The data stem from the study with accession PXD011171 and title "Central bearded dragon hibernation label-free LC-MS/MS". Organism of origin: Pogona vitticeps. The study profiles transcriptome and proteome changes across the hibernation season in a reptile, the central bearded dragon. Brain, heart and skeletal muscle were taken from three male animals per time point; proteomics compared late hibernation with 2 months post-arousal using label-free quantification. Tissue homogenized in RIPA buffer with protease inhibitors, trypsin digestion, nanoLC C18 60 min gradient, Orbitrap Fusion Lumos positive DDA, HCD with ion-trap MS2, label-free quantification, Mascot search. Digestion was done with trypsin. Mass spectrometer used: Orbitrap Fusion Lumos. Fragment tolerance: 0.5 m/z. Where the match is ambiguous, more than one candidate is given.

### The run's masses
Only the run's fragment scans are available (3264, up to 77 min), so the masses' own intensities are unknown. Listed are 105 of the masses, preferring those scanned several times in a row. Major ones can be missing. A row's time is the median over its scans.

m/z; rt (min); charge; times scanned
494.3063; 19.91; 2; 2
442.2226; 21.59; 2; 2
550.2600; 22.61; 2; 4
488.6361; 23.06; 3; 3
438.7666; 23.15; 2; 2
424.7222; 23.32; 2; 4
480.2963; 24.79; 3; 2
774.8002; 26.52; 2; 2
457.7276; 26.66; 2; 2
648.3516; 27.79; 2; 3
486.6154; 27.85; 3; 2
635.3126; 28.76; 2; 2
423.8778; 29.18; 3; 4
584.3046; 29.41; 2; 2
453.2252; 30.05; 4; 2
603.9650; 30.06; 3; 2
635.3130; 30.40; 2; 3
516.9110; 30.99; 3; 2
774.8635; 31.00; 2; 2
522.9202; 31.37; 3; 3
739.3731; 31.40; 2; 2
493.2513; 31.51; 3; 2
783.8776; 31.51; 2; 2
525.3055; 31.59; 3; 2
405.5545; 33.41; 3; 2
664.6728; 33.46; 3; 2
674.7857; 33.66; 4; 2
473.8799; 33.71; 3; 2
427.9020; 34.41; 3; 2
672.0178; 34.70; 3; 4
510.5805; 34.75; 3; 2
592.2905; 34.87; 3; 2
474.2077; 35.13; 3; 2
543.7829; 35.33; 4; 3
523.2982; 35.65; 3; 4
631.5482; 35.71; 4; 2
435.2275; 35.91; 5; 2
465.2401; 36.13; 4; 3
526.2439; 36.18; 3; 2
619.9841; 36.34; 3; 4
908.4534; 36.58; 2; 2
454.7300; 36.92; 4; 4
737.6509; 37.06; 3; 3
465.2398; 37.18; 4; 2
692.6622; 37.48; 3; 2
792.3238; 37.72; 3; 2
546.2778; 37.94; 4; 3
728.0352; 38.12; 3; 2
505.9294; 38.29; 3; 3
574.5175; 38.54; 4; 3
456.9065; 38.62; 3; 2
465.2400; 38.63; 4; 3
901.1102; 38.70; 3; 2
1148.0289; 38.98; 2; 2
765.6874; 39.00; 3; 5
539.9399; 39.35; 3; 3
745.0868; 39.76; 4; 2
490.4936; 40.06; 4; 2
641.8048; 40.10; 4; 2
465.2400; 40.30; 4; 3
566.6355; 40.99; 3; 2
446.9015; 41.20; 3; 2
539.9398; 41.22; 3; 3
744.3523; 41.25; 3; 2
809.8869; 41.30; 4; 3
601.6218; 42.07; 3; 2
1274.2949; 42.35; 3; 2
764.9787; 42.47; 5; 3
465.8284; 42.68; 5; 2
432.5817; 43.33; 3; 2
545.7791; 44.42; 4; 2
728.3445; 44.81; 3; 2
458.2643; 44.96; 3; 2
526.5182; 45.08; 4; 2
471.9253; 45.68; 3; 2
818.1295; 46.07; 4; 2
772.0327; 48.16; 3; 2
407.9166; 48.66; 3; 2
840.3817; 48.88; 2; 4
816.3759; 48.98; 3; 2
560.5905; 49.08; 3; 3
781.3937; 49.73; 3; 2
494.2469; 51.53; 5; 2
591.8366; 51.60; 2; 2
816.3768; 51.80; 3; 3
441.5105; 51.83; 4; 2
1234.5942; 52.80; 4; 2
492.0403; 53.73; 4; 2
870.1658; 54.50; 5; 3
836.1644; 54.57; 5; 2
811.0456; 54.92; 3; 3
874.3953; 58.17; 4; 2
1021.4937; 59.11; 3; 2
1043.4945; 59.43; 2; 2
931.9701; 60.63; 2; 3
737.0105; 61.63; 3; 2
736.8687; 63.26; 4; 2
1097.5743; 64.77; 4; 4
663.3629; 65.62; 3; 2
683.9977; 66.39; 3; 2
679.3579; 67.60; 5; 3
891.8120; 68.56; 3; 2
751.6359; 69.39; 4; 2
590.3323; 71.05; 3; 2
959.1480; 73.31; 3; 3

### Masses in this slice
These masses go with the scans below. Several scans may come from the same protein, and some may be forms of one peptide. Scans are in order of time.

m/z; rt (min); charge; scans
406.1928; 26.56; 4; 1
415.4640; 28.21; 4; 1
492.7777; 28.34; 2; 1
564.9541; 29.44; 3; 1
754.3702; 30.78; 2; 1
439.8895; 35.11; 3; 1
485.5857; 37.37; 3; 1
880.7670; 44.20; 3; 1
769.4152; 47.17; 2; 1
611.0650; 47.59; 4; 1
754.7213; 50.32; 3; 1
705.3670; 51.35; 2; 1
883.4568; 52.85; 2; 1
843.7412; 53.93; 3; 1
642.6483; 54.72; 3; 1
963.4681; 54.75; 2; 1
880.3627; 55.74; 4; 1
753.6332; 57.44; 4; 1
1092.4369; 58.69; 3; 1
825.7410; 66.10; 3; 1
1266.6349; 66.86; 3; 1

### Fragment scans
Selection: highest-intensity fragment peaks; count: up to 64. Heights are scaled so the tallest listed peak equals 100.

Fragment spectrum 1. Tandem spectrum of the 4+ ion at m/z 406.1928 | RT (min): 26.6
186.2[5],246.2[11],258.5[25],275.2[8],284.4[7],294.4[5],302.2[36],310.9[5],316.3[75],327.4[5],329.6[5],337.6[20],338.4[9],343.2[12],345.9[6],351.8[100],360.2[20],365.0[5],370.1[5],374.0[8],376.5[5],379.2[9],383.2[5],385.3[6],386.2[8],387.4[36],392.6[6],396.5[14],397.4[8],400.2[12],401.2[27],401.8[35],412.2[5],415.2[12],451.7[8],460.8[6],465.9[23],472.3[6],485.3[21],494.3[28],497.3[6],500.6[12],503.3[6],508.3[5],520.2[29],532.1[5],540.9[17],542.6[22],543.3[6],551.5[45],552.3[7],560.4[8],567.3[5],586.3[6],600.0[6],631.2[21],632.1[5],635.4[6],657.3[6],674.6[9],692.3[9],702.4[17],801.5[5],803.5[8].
Labelled peaks: y2 at 246.2, y3 at 360.2, y4 at 520.2, y5 at 635.4, y6 at 692.3, y8 2+ at 460.8, b5 at 631.2, b5 2+ at 316.3, b6 at 702.4, b6 2+ at 351.8, b7 at 801.5, b7 2+ at 401.2, b10 2+ at 551.5, b9-H2O 2+ at 485.3, b8 2+ or y12 3+ at 465.9, b4 or b9 2+ at 494.3, b5 isotope at 632.1
Proposed peptide: ARHEHAVEGDC[Carbamidomethyl]NVK
Conf.: 0.99

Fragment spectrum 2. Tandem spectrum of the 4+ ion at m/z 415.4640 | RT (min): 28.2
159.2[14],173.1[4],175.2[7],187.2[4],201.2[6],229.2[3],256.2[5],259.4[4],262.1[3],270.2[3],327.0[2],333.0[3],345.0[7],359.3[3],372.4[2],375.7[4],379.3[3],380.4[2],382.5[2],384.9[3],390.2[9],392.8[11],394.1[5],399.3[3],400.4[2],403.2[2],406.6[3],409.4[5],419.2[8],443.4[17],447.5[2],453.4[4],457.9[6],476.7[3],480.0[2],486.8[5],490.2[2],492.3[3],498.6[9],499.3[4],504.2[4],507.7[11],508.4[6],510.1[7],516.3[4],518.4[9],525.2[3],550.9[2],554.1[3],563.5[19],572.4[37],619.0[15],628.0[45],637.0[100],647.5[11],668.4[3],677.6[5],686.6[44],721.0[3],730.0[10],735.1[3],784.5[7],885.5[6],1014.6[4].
Labelled peaks: y1 at 175.2, y2 at 262.1, y3 at 390.2, y4 at 518.4, y5 at 647.5, y6 at 784.5, y6 2+ at 392.8, y7 at 885.5, y7 2+ at 443.4, y8 at 1014.6, y8 2+ at 507.7, y9 2+ at 572.4, y10 2+ at 637.0, y11 2+ at 686.6, y12 2+ at 730.0, b2 at 201.2, b5 at 516.3, y9-H2O 2+ at 563.5, y10-H2O 2+ at 628.0, b3-H2O at 270.2, a2 at 173.1
Proposed peptide: ISSVEEETHEKKSR
Conf.: 0.99

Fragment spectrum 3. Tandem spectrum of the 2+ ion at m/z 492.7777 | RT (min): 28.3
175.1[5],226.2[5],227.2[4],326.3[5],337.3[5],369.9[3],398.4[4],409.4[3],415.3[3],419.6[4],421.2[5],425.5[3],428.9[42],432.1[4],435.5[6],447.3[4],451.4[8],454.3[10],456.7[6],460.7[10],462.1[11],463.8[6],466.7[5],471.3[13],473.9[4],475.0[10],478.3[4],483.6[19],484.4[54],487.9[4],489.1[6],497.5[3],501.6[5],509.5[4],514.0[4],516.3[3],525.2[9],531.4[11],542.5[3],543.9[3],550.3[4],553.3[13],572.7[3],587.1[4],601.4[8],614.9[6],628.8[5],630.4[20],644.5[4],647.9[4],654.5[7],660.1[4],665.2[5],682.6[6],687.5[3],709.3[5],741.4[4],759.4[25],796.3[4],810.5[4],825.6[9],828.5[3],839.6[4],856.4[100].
Labelled peaks: y1 at 175.1, y3 at 432.1, y4 at 531.4, y5 at 630.4, y6 at 759.4, y7 at 856.4, y7 2+ at 428.9, b2 at 226.2, b4 at 454.3, b5 at 553.3, b7 at 810.5, y6-H2O at 741.4, b3-H2O at 337.3, prec-H2O 2+ at 483.6
Proposed peptide: KPEVVQER
Conf.: 0.99

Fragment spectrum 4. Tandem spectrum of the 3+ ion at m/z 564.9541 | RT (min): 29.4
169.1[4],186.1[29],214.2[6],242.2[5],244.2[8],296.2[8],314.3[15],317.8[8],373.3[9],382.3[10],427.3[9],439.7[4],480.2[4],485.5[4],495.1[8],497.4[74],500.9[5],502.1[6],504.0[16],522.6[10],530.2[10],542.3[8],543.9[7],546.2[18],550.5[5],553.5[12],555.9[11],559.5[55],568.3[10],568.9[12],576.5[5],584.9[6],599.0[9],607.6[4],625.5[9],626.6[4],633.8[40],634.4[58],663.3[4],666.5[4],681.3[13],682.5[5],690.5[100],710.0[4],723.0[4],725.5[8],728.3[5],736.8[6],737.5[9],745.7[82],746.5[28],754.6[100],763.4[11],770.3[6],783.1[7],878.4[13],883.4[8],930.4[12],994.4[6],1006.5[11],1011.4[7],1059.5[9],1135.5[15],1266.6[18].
Labelled peaks: y2 at 244.2, y4 at 497.4, y5 at 634.4, y5 2+ at 317.8, y6 at 763.4, y7 at 878.4, y7 2+ at 439.7, y8 at 1006.5, y8 2+ at 504.0, y9 at 1135.5, y9 2+ at 568.3, y10 at 1266.6, y10 2+ at 633.8, y11 2+ at 690.5, y12 2+ at 754.6, y13 3+ at 546.2, b2 at 186.1, b3 at 314.3, b4 at 427.3, b4 2+ at 214.2, b8 at 930.4, b9 at 1059.5, b9 2+ at 530.2, b10 2+ at 599.0, b12 2+ at 725.5, y4-NH3 at 480.2, y11-H2O 2+ at 681.3, b2-NH3 at 169.1, b3-H2O at 296.2, y6 2+ or y3-H2O at 382.3
Proposed peptide: GKQIMEQDEHPRPK
Conf.: 0.99

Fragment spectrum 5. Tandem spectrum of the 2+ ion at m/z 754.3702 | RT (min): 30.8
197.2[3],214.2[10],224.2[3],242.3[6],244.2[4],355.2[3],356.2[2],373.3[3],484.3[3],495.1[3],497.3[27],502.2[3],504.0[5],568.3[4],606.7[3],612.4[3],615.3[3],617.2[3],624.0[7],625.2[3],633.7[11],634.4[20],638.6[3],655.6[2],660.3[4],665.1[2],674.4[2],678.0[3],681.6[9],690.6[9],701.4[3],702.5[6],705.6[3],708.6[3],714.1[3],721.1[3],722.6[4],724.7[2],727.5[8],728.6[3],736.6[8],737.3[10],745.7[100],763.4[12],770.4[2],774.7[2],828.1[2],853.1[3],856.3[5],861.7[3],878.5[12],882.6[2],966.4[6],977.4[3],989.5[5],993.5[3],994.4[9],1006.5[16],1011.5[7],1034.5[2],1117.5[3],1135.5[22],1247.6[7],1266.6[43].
Compared with scan 4, the neutral mass is about 185.11 Da lighter. The peaks in common include scan 4's y7, y8, y8 2+, y9, y9 2+, y10, y10 2+ and y11 2+. Moved by the same mass: that scan's b4 to 242.3 (b2 here).
Labelled peaks: y2 at 244.2, y4 at 497.3, y5 at 634.4, y6 at 763.4, y7 at 878.5, y8 at 1006.5, y8 2+ at 504.0, y9 at 1135.5, y9 2+ at 568.3, y10 at 1266.6, y10 2+ at 633.7, y11 2+ at 690.6, b2 at 242.3, b4 at 502.2, b8 at 1011.5, y8-NH3 at 989.5, y9-H2O at 1117.5, b2-H2O at 224.2, b3-H2O at 355.2, b4-H2O at 484.3, b5-H2O at 612.4, b7-H2O at 856.3, b8-H2O at 993.5, b8-NH3 at 994.4, b10-NH3 at 1247.6, a2 at 214.2, y11-H2O 2+ or b11 2+ at 681.6, prec-H2O 2+ at 745.7
Proposed peptide: QIMEQDEHPRPK
Conf.: 0.99

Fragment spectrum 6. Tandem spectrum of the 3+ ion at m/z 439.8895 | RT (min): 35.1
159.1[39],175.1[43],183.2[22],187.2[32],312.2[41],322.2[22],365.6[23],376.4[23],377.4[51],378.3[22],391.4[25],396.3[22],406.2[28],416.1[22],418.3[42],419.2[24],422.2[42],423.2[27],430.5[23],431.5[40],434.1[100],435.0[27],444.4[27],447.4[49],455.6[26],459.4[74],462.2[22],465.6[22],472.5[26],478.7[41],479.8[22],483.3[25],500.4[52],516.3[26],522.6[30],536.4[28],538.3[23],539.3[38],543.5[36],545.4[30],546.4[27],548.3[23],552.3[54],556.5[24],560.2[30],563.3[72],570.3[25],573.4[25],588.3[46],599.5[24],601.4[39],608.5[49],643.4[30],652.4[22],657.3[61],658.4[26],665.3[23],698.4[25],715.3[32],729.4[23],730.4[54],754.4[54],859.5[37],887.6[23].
Labelled peaks: y1 at 175.1, y2 at 312.2, y3 at 459.4, y4 at 588.3, y8 2+ at 552.3, b4 at 500.4, b5 at 601.4, b6 at 730.4, b7 at 859.5, b7 2+ at 430.5, b4-NH3 at 483.3, a2 at 187.2, prec-H2O 3+ at 434.1
Proposed peptide: TLRETEEFHR
Conf.: 0.99

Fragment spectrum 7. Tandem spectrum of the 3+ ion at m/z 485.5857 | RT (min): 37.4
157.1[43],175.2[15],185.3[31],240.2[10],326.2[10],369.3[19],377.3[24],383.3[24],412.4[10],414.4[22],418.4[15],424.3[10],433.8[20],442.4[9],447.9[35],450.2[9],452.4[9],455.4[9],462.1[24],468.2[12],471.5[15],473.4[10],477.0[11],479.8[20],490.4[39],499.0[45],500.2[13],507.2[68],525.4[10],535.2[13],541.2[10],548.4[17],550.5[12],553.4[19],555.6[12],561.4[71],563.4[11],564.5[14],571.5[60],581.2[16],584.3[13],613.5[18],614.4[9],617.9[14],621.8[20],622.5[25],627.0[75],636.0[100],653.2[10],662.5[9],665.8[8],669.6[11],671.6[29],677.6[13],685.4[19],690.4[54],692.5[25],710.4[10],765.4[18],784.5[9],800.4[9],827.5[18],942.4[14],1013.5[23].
Labelled peaks: y1 at 175.2, y3 at 377.3, y4 at 490.4, y5 at 561.4, y6 at 690.4, y7 at 827.5, y7 2+ at 414.4, y9 at 1013.5, y9 2+ at 507.2, y10 2+ at 571.5, y11 2+ at 636.0, y12 2+ at 692.5, b2 at 185.3, b4 at 442.4, b7 at 765.4, b7 2+ at 383.3, b8 2+ at 447.9, y11-H2O 2+ at 627.0, a2 or y1-H2O at 157.1, b4-H2O or y11 3+ at 424.3, prec-H2O 3+ at 479.8
Proposed peptide: ALEKADHEALAMR
Conf.: 0.99

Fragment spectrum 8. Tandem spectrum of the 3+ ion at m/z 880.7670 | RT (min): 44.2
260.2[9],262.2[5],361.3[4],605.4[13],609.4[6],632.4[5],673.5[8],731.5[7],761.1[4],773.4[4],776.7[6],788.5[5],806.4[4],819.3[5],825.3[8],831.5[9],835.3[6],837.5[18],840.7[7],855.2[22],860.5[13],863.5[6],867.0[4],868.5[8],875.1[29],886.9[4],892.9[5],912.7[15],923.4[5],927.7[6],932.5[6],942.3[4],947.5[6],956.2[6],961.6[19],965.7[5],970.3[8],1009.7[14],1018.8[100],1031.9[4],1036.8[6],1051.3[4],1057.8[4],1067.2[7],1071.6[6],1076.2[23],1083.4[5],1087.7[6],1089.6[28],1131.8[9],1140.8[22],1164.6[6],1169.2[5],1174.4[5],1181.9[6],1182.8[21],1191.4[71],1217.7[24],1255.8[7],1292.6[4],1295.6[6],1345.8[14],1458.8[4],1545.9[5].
Labelled peaks: none made
Proposed peptide: unidentified

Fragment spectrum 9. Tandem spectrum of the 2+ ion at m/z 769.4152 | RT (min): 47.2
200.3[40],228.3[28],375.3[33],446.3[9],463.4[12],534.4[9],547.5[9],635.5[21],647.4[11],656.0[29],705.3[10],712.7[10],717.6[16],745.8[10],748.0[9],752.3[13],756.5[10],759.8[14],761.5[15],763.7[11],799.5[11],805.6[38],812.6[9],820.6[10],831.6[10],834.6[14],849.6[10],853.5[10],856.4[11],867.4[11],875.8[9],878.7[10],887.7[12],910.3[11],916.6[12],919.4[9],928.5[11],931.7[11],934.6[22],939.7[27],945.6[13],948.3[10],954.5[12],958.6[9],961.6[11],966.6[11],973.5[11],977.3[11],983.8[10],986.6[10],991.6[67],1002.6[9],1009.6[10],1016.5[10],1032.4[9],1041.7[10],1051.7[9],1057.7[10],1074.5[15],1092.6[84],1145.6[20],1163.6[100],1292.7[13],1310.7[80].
Labelled peaks: y4 at 463.4, y5 at 534.4, y6 at 635.5, y8 at 805.6, y9 at 934.6, y10 at 991.6, y11 at 1092.6, y12 at 1163.6, y13 at 1310.7, y13 2+ at 656.0, y14 2+ at 712.7, b2 at 228.3, b3 at 375.3, y9-H2O at 916.6, y13-H2O at 1292.7, b10-H2O at 986.6, a2 at 200.3, b4 or y4-NH3 at 446.3
Proposed peptide: NLFATGEGITATSKK
Conf.: 0.99

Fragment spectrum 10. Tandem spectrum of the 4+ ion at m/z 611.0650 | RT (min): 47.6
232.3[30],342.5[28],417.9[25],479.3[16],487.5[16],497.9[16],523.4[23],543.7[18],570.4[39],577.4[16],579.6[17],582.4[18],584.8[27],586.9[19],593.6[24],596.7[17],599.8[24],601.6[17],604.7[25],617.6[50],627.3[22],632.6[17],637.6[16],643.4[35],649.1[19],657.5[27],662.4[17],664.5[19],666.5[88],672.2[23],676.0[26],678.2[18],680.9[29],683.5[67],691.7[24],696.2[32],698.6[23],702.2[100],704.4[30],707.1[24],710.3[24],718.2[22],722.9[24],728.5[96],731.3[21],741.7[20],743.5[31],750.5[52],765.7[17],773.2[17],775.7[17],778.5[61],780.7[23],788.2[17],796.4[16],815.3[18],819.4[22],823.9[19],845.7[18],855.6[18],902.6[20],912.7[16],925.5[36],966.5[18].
Labelled peaks: y6 at 683.5, y7 at 796.4, y8 at 925.5, y12 2+ at 698.6, y14 2+ at 855.6, y15 2+ at 912.7, y18 3+ at 704.4, y19 3+ at 728.5, a2 at 232.3
Proposed peptide: C[Carbamidomethyl]VAGTENWQRVNTEIPVKSPR
Conf.: 0.95

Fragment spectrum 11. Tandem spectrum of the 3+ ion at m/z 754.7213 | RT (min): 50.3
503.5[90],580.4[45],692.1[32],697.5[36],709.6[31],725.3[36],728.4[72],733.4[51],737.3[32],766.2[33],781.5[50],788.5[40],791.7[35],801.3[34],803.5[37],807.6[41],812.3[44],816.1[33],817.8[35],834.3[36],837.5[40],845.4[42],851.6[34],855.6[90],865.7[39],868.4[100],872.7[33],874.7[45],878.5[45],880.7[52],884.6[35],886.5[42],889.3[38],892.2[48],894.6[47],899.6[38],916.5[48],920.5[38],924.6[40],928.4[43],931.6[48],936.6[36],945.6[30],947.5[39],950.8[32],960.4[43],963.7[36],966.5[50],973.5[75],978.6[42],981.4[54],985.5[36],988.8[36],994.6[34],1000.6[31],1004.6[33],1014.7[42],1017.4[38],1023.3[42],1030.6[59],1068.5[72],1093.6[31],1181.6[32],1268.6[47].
Labelled peaks: y5 at 503.5, y7 at 781.5, y8 at 868.4, y9 at 981.4, y10 at 1068.5, y11 at 1181.6, y12 at 1268.6, y17 2+ at 892.2, y18 2+ at 973.5, b9 at 994.6, b16 2+ at 880.7, b19 2+ at 1023.3
Proposed peptide: STKYDASLKSLSISYDPSTAK
Conf.: 0.99

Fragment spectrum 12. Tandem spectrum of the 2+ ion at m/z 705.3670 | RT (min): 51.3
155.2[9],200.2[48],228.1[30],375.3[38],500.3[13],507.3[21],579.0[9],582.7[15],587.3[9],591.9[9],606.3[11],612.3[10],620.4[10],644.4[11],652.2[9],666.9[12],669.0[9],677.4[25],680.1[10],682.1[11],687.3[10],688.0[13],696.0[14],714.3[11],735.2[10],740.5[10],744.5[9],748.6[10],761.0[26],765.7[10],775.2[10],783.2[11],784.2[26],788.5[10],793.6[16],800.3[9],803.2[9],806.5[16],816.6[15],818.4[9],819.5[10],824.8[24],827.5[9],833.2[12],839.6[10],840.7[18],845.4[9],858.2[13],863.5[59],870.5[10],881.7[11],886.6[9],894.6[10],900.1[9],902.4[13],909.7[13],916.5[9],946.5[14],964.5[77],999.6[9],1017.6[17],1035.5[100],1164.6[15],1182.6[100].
Against scan 9, this peptide measures about 128.10 Da lighter. The peaks in common include scan 9's b2 and b3. Moved by the same mass: scan 9's y6 to 507.3 (y5 here), y8 to 677.4 (y7 here), y9 to 806.5 (y8 here), y10 to 863.5 (y9 here), y11 to 964.5 (y10 here).
Labelled peaks: y5 at 507.3, y6 at 620.4, y7 at 677.4, y8 at 806.5, y9 at 863.5, y10 at 964.5, y11 at 1035.5, y12 at 1182.6, y12 2+ at 591.9, b2 at 228.1, b3 at 375.3, y9-H2O at 845.4, y10-H2O at 946.5, y12-H2O at 1164.6, b6-NH3 at 587.3, a2 at 200.2
Proposed peptide: NLFATGEGITATSK
Conf.: 0.99

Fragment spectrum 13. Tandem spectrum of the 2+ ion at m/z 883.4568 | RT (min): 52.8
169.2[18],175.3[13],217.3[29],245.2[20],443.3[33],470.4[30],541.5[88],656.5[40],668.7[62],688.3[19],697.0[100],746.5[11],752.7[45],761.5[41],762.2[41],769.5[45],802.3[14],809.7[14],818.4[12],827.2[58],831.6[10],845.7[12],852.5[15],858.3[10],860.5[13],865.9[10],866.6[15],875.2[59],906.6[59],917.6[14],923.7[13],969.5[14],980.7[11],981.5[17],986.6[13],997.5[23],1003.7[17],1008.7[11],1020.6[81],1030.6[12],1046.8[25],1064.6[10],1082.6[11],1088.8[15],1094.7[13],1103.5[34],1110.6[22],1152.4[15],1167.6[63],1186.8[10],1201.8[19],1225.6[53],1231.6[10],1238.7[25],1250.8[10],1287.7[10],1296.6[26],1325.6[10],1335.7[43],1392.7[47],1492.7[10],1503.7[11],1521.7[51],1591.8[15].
Labelled peaks: y1 at 175.3, y4 at 470.4, y5 at 541.5, y6 at 656.5, y7 at 769.5, y8 at 906.6, y9 at 1020.6, y10 at 1167.6, y11 at 1238.7, y12 at 1335.7, y12 2+ at 668.7, y13 at 1392.7, y13 2+ at 697.0, y14 at 1521.7, y14 2+ at 761.5, y15 2+ at 827.2, b2 at 245.2, b7 at 746.5, b8 at 860.5, b9 at 997.5, b10 at 1110.6, b11 at 1225.6, b12 at 1296.6, b14 at 1492.7, b15 at 1591.8, y14-H2O at 1503.7, a2 at 217.3, a9 at 969.5, a10 at 1082.6
Proposed peptide: IMEGPAFNHLDAPVVR
Conf.: 0.99

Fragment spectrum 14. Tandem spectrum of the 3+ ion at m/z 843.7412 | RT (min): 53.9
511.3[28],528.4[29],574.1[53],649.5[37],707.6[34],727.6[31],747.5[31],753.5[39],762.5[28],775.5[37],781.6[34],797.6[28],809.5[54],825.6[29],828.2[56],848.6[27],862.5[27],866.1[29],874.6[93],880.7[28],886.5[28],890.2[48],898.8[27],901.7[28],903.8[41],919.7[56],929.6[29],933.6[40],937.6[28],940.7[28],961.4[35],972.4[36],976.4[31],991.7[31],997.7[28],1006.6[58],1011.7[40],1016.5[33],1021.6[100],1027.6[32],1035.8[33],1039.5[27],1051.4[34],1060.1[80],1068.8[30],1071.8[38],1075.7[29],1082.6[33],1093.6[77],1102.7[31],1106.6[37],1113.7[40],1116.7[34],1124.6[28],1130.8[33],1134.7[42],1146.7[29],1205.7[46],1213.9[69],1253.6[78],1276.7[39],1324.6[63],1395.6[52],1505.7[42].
Labelled peaks: y6 at 747.5, y7 at 862.5, y8 at 919.7, y9 at 1006.6, y10 at 1093.6, y11 at 1253.6, y12 at 1324.6, y13 at 1395.6, b7 at 775.5, b8 at 874.6, b9 at 1021.6, b9 2+ at 511.3, b10 at 1134.7, b11 at 1205.7, b12 at 1276.7, b14 2+ at 762.5, b10-H2O at 1116.7, b16-H2O 2+ at 825.6
Proposed peptide: VRFEDGAVFLAAC[Carbamidomethyl]SSGDTDEVKR
Conf.: 0.99

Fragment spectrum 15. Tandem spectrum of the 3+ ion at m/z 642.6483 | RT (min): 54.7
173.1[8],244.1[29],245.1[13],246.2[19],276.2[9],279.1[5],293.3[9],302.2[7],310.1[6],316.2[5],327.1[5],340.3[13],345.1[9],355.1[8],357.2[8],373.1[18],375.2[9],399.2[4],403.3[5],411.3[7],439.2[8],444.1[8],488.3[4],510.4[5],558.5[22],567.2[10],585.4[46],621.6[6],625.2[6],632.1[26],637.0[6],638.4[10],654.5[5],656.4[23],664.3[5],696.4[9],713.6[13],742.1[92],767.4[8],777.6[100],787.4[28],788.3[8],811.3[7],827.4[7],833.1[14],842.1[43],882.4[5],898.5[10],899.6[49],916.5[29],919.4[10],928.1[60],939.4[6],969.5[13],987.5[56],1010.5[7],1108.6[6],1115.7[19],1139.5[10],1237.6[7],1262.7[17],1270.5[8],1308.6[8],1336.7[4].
Labelled peaks: y2 at 246.2, y3 at 375.2, y4 at 488.3, y5 at 585.4, y5 2+ at 293.3, y6 at 656.4, y7 at 787.4, y8 at 916.5, y9 at 987.5, y10 at 1115.7, y10 2+ at 558.5, y11 at 1262.7, y11 2+ at 632.1, y12 2+ at 713.6, y13 2+ at 742.1, y14 2+ at 777.6, y15 2+ at 842.1, y16 2+ at 899.6, y17 2+ at 928.1, b3 at 244.1, b4 at 373.1, b5 at 444.1, b7 at 664.3, b8 at 811.3, b9 at 939.4, b10 at 1010.5, b11 at 1139.5, b12 at 1270.5, y3-H2O at 357.2, y6-H2O at 638.4, y8-H2O at 898.5, y9-H2O at 969.5, y15-H2O 2+ at 833.1, b4-H2O at 355.1, b15-H2O 2+ at 767.4, a4 at 345.1, y17-NH3 2+ or y17-H2O 2+ at 919.4, y7 isotope at 788.3
Proposed peptide: AGDEAGYFKAEMAPIEVK
Conf.: 0.99

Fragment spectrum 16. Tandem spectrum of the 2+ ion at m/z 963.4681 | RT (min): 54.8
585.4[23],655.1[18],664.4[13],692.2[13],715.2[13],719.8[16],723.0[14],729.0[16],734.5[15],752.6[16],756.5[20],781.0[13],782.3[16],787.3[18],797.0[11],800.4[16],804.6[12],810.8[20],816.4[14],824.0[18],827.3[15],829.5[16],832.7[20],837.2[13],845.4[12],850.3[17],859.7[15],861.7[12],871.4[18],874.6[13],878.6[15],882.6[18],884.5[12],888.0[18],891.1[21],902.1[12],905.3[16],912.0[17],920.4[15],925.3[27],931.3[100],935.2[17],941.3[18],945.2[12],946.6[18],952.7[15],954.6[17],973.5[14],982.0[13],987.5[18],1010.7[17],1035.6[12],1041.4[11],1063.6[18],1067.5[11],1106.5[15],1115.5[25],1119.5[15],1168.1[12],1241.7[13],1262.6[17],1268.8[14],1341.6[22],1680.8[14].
The same neutral mass as scan 15, at another charge and at about the same time. The peaks in common include that scan's b7, y5, y7, y9, y10 and y11.
Labelled peaks: y5 at 585.4, y7 at 787.3, y9 at 987.5, y10 at 1115.5, y11 at 1262.6, b7 at 664.4, b13 at 1341.6, b16 at 1680.8, prec-H2O 2+ at 954.6
Proposed peptide: AGDEAGYFKAEMAPIEVK
Conf.: 0.90

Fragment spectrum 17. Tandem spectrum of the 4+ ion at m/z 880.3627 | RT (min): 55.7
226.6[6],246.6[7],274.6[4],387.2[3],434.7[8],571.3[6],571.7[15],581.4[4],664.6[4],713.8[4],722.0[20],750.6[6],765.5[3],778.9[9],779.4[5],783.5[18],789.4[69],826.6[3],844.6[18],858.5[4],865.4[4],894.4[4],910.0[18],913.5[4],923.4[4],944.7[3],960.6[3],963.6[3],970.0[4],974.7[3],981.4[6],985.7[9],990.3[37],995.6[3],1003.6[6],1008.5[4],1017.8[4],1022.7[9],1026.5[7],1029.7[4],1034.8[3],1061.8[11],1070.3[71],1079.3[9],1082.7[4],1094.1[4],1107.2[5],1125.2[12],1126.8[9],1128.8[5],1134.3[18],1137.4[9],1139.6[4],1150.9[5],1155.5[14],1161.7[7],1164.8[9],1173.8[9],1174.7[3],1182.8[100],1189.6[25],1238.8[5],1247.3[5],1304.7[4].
Labelled peaks: y8 at 985.7, y9 2+ at 571.7, y10 2+ at 664.6, y12 2+ at 778.9, y13 2+ at 844.6, y14 2+ at 910.0, y15 2+ at 990.3, y16 2+ at 1070.3, y17 2+ at 1134.3, y18 2+ at 1182.8, y19 2+ at 1247.3, b4 at 581.4, b6 at 783.5, b8 at 1026.5, b9 at 1155.5, b18 2+ at 1189.6, y17-H2O 2+ at 1125.2, y18-H2O 2+ at 1173.8, b7-H2O at 894.4, b8-H2O at 1008.5, b9-H2O at 1137.4
Proposed peptide: C[Carbamidomethyl]LC[Carbamidomethyl]FSDENEPQC[Carbamidomethyl]C[Carbamidomethyl]MMDNWRPC[Carbamidomethyl]QPLKSR
Conf.: 0.99

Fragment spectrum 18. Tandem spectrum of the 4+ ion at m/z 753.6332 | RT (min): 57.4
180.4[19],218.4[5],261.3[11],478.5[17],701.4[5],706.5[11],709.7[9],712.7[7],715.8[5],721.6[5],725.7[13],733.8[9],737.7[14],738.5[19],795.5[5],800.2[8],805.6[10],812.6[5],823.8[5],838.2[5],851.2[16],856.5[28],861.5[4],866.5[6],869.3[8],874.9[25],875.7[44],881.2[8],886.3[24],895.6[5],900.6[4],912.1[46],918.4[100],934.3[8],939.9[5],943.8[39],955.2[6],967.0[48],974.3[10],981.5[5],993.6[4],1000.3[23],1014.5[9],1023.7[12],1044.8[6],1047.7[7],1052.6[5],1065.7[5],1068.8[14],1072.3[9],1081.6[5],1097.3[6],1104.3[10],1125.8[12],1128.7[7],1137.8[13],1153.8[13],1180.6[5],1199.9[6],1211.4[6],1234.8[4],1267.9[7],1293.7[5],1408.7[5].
Labelled peaks: y2 at 218.4, y4 at 478.5, y6 at 706.5, y7 at 805.6, y17 2+ at 886.3, y18 2+ at 943.8, y19 2+ at 1000.3, y20 2+ at 1068.8, y21 2+ at 1125.8, y22 3+ at 800.2, y23 2+ at 1234.8, y23 3+ at 823.8, y25 3+ at 874.9, y27 3+ at 967.0, b2 at 261.3, b21 2+ at 1104.3, b22 2+ at 1153.8, b24 2+ at 1267.9, y26-H2O 3+ at 912.1
Proposed peptide: IM[Oxidation]EGPAFNHLDAPVVRVTGADVPMPYAK
Conf.: 0.99

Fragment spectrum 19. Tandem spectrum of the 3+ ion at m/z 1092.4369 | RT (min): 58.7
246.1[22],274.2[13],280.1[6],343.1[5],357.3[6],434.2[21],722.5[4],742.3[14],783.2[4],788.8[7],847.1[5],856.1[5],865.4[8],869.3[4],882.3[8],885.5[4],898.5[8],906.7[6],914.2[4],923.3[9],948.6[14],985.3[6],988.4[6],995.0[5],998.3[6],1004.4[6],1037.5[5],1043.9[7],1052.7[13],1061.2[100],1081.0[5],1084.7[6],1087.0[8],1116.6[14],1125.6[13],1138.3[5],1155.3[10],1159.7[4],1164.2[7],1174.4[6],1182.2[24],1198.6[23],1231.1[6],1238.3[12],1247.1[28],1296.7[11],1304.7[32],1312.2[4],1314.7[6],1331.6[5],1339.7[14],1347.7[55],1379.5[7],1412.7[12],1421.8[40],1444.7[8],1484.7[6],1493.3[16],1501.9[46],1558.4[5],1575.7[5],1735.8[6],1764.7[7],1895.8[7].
Relative to scan 17, the neutral mass is about 243.13 Da lighter. Recurring here: scan 17's b6 and b9. Moved by the same mass, divided by the ion's charge: scan 17's y8 to 742.3 (y6 here), y16 2+ to 948.6 (y14 2+ here), y18 2+ to 1061.2 (y16 2+ here), y19 2+ to 1125.6 (y17 2+ here).
Labelled peaks: y3 at 357.3, y6 at 742.3, y7 at 898.5, y8 at 1084.7, y9 at 1198.6, y11 at 1444.7, y12 at 1575.7, y13 at 1735.8, y14 at 1895.8, y14 2+ at 948.6, y16 2+ at 1061.2, y17 2+ at 1125.6, y19 2+ at 1247.1, y20 2+ at 1304.7, y21 2+ at 1347.7, y22 2+ at 1421.8, y23 2+ at 1501.9, y24 2+ at 1558.4, b2 at 274.2, b3 at 434.2, b6 at 783.2, b9 at 1155.3, y17-H2O 2+ at 1116.6, y19-H2O 2+ at 1238.3, y22-H2O 2+ at 1412.7, y23-NH3 2+ at 1493.3, b9-NH3 at 1138.3, a2 at 246.1, a8 at 998.3
Proposed peptide: C[Carbamidomethyl]LC[Carbamidomethyl]FSDENEPQC[Carbamidomethyl]C[Carbamidomethyl]MMDNWRPC[Carbamidomethyl]QPLK
Conf.: 0.99

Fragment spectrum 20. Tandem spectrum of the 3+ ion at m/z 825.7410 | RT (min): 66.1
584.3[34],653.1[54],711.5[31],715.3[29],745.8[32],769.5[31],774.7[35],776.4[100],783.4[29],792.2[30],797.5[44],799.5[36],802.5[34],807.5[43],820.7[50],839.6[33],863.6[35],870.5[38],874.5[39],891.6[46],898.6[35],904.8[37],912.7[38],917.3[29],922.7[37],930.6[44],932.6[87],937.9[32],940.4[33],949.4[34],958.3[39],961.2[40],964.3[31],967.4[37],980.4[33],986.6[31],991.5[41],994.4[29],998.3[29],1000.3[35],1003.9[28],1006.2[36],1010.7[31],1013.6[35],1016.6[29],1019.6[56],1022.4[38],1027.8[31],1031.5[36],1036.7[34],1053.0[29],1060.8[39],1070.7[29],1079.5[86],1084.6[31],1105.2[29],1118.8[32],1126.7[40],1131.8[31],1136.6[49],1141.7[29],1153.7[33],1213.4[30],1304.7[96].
Labelled peaks: y7 at 776.4, y9 at 932.6, y10 at 1079.5, y12 at 1304.7, y12 2+ at 653.1, y13 2+ at 745.8, y14 2+ at 774.7, y17 2+ at 917.3
Proposed peptide: TNNLVTVEGGWPQFGVGAEIC[Carbamidomethyl]AR
Conf.: 0.90

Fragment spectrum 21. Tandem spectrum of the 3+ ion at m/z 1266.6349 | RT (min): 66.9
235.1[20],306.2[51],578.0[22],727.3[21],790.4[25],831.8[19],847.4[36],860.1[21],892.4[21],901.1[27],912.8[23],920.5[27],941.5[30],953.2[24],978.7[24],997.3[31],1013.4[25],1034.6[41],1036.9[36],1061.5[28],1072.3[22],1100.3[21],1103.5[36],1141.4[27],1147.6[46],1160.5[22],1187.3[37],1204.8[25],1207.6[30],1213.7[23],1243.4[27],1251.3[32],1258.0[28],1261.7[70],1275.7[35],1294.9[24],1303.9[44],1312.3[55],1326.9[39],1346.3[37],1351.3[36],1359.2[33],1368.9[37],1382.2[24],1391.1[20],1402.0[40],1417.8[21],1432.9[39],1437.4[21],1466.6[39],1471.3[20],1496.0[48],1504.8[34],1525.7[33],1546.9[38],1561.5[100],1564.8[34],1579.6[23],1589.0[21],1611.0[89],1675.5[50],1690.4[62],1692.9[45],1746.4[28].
Labelled peaks: y7 at 790.4, y8 at 847.4, y29 2+ at 1525.7, y32 2+ at 1690.4, b2 at 235.1, b3 at 306.2, b10 at 1034.6, b11 at 1147.6, b12 at 1275.7, b14 at 1417.8, b15 at 1564.8, b16 at 1692.9, b24 2+ at 1261.7, b25 2+ at 1312.3, b26 2+ at 1368.9, b27 2+ at 1432.9, b29 2+ at 1504.8, b30 2+ at 1561.5, b31 2+ at 1611.0, b32 2+ at 1675.5, b29-H2O 2+ at 1496.0
Proposed peptide: YAALSDQGLDIKAAFQPEANPAHLTLQSGLVESDDL
Conf.: 0.99

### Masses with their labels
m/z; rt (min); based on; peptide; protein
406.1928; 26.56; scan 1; ARHEHAVEGDC[Carbamidomethyl]NVK; AHSG
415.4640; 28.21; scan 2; ISSVEEETHEKKSR; MYOM1
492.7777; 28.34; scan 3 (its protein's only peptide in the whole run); KPEVVQER; HDGFL2 (rests on one peptide)
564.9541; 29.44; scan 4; GKQIMEQDEHPRPK; ACAA2
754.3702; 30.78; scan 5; QIMEQDEHPRPK; ACAA2
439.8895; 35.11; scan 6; TLRETEEFHR; MYOM1
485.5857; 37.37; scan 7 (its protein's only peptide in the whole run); ALEKADHEALAMR; BCAP31 (rests on one peptide)
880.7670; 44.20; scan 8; unknown; -
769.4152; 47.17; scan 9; NLFATGEGITATSKK; MYOM1
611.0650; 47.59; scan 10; C[Carbamidomethyl]VAGTENWQRVNTEIPVKSPR; MYOM1
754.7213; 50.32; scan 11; STKYDASLKSLSISYDPSTAK; Carbonic anhydrase (A0A6J0UUZ8)
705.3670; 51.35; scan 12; NLFATGEGITATSK; MYOM1
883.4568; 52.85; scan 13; IMEGPAFNHLDAPVVR; PDHB
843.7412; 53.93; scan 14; VRFEDGAVFLAAC[Carbamidomethyl]SSGDTDEVKR; PPP1R12B
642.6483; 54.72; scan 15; AGDEAGYFKAEMAPIEVK; ACAA2
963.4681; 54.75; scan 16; AGDEAGYFKAEMAPIEVK; ACAA2
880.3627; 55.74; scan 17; C[Carbamidomethyl]LC[Carbamidomethyl]FSDENEPQC[Carbamidomethyl]C[Carbamidomethyl]MMDNWRPC[Carbamidomethyl]QPLKSR; Carbonic anhydrase (A0A6J0UUZ8)
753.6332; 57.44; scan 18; IM[Oxidation]EGPAFNHLDAPVVRVTGADVPMPYAK; PDHB
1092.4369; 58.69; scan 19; C[Carbamidomethyl]LC[Carbamidomethyl]FSDENEPQC[Carbamidomethyl]C[Carbamidomethyl]MMDNWRPC[Carbamidomethyl]QPLK; Carbonic anhydrase (A0A6J0UUZ8)
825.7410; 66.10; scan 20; TNNLVTVEGGWPQFGVGAEIC[Carbamidomethyl]AR; PDHB
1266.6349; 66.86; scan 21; YAALSDQGLDIKAAFQPEANPAHLTLQSGLVESDDL; PALLD

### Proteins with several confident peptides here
- Scans 2, 6, 9, 10 and 12: 5 peptides of Myomesin-1 isoform X1 (MYOM1, A0ABM5GB75). These scans cover residues 188-216, 232-241 and 652-672 of its 1745 residues.
- Scans 4, 5, 15 and 16: 3 peptides of 3-ketoacyl-CoA thiolase, mitochondrial (ACAA2, A0A6J0VCB2). These scans cover residues 192-209 and 213-226 of its 397 residues.
- Scans 11, 17 and 19: 3 peptides of Carbonic anhydrase (LOC110086873, A0A6J0UUZ8). These scans cover residues 37-57 and 227-253 of its 260 residues.
- Scans 13, 18 and 20: 3 peptides of Pyruvate dehydrogenase E1 component subunit beta (PDHB, A0A6J0TU79). These scans cover residues 294-344 of its 367 residues.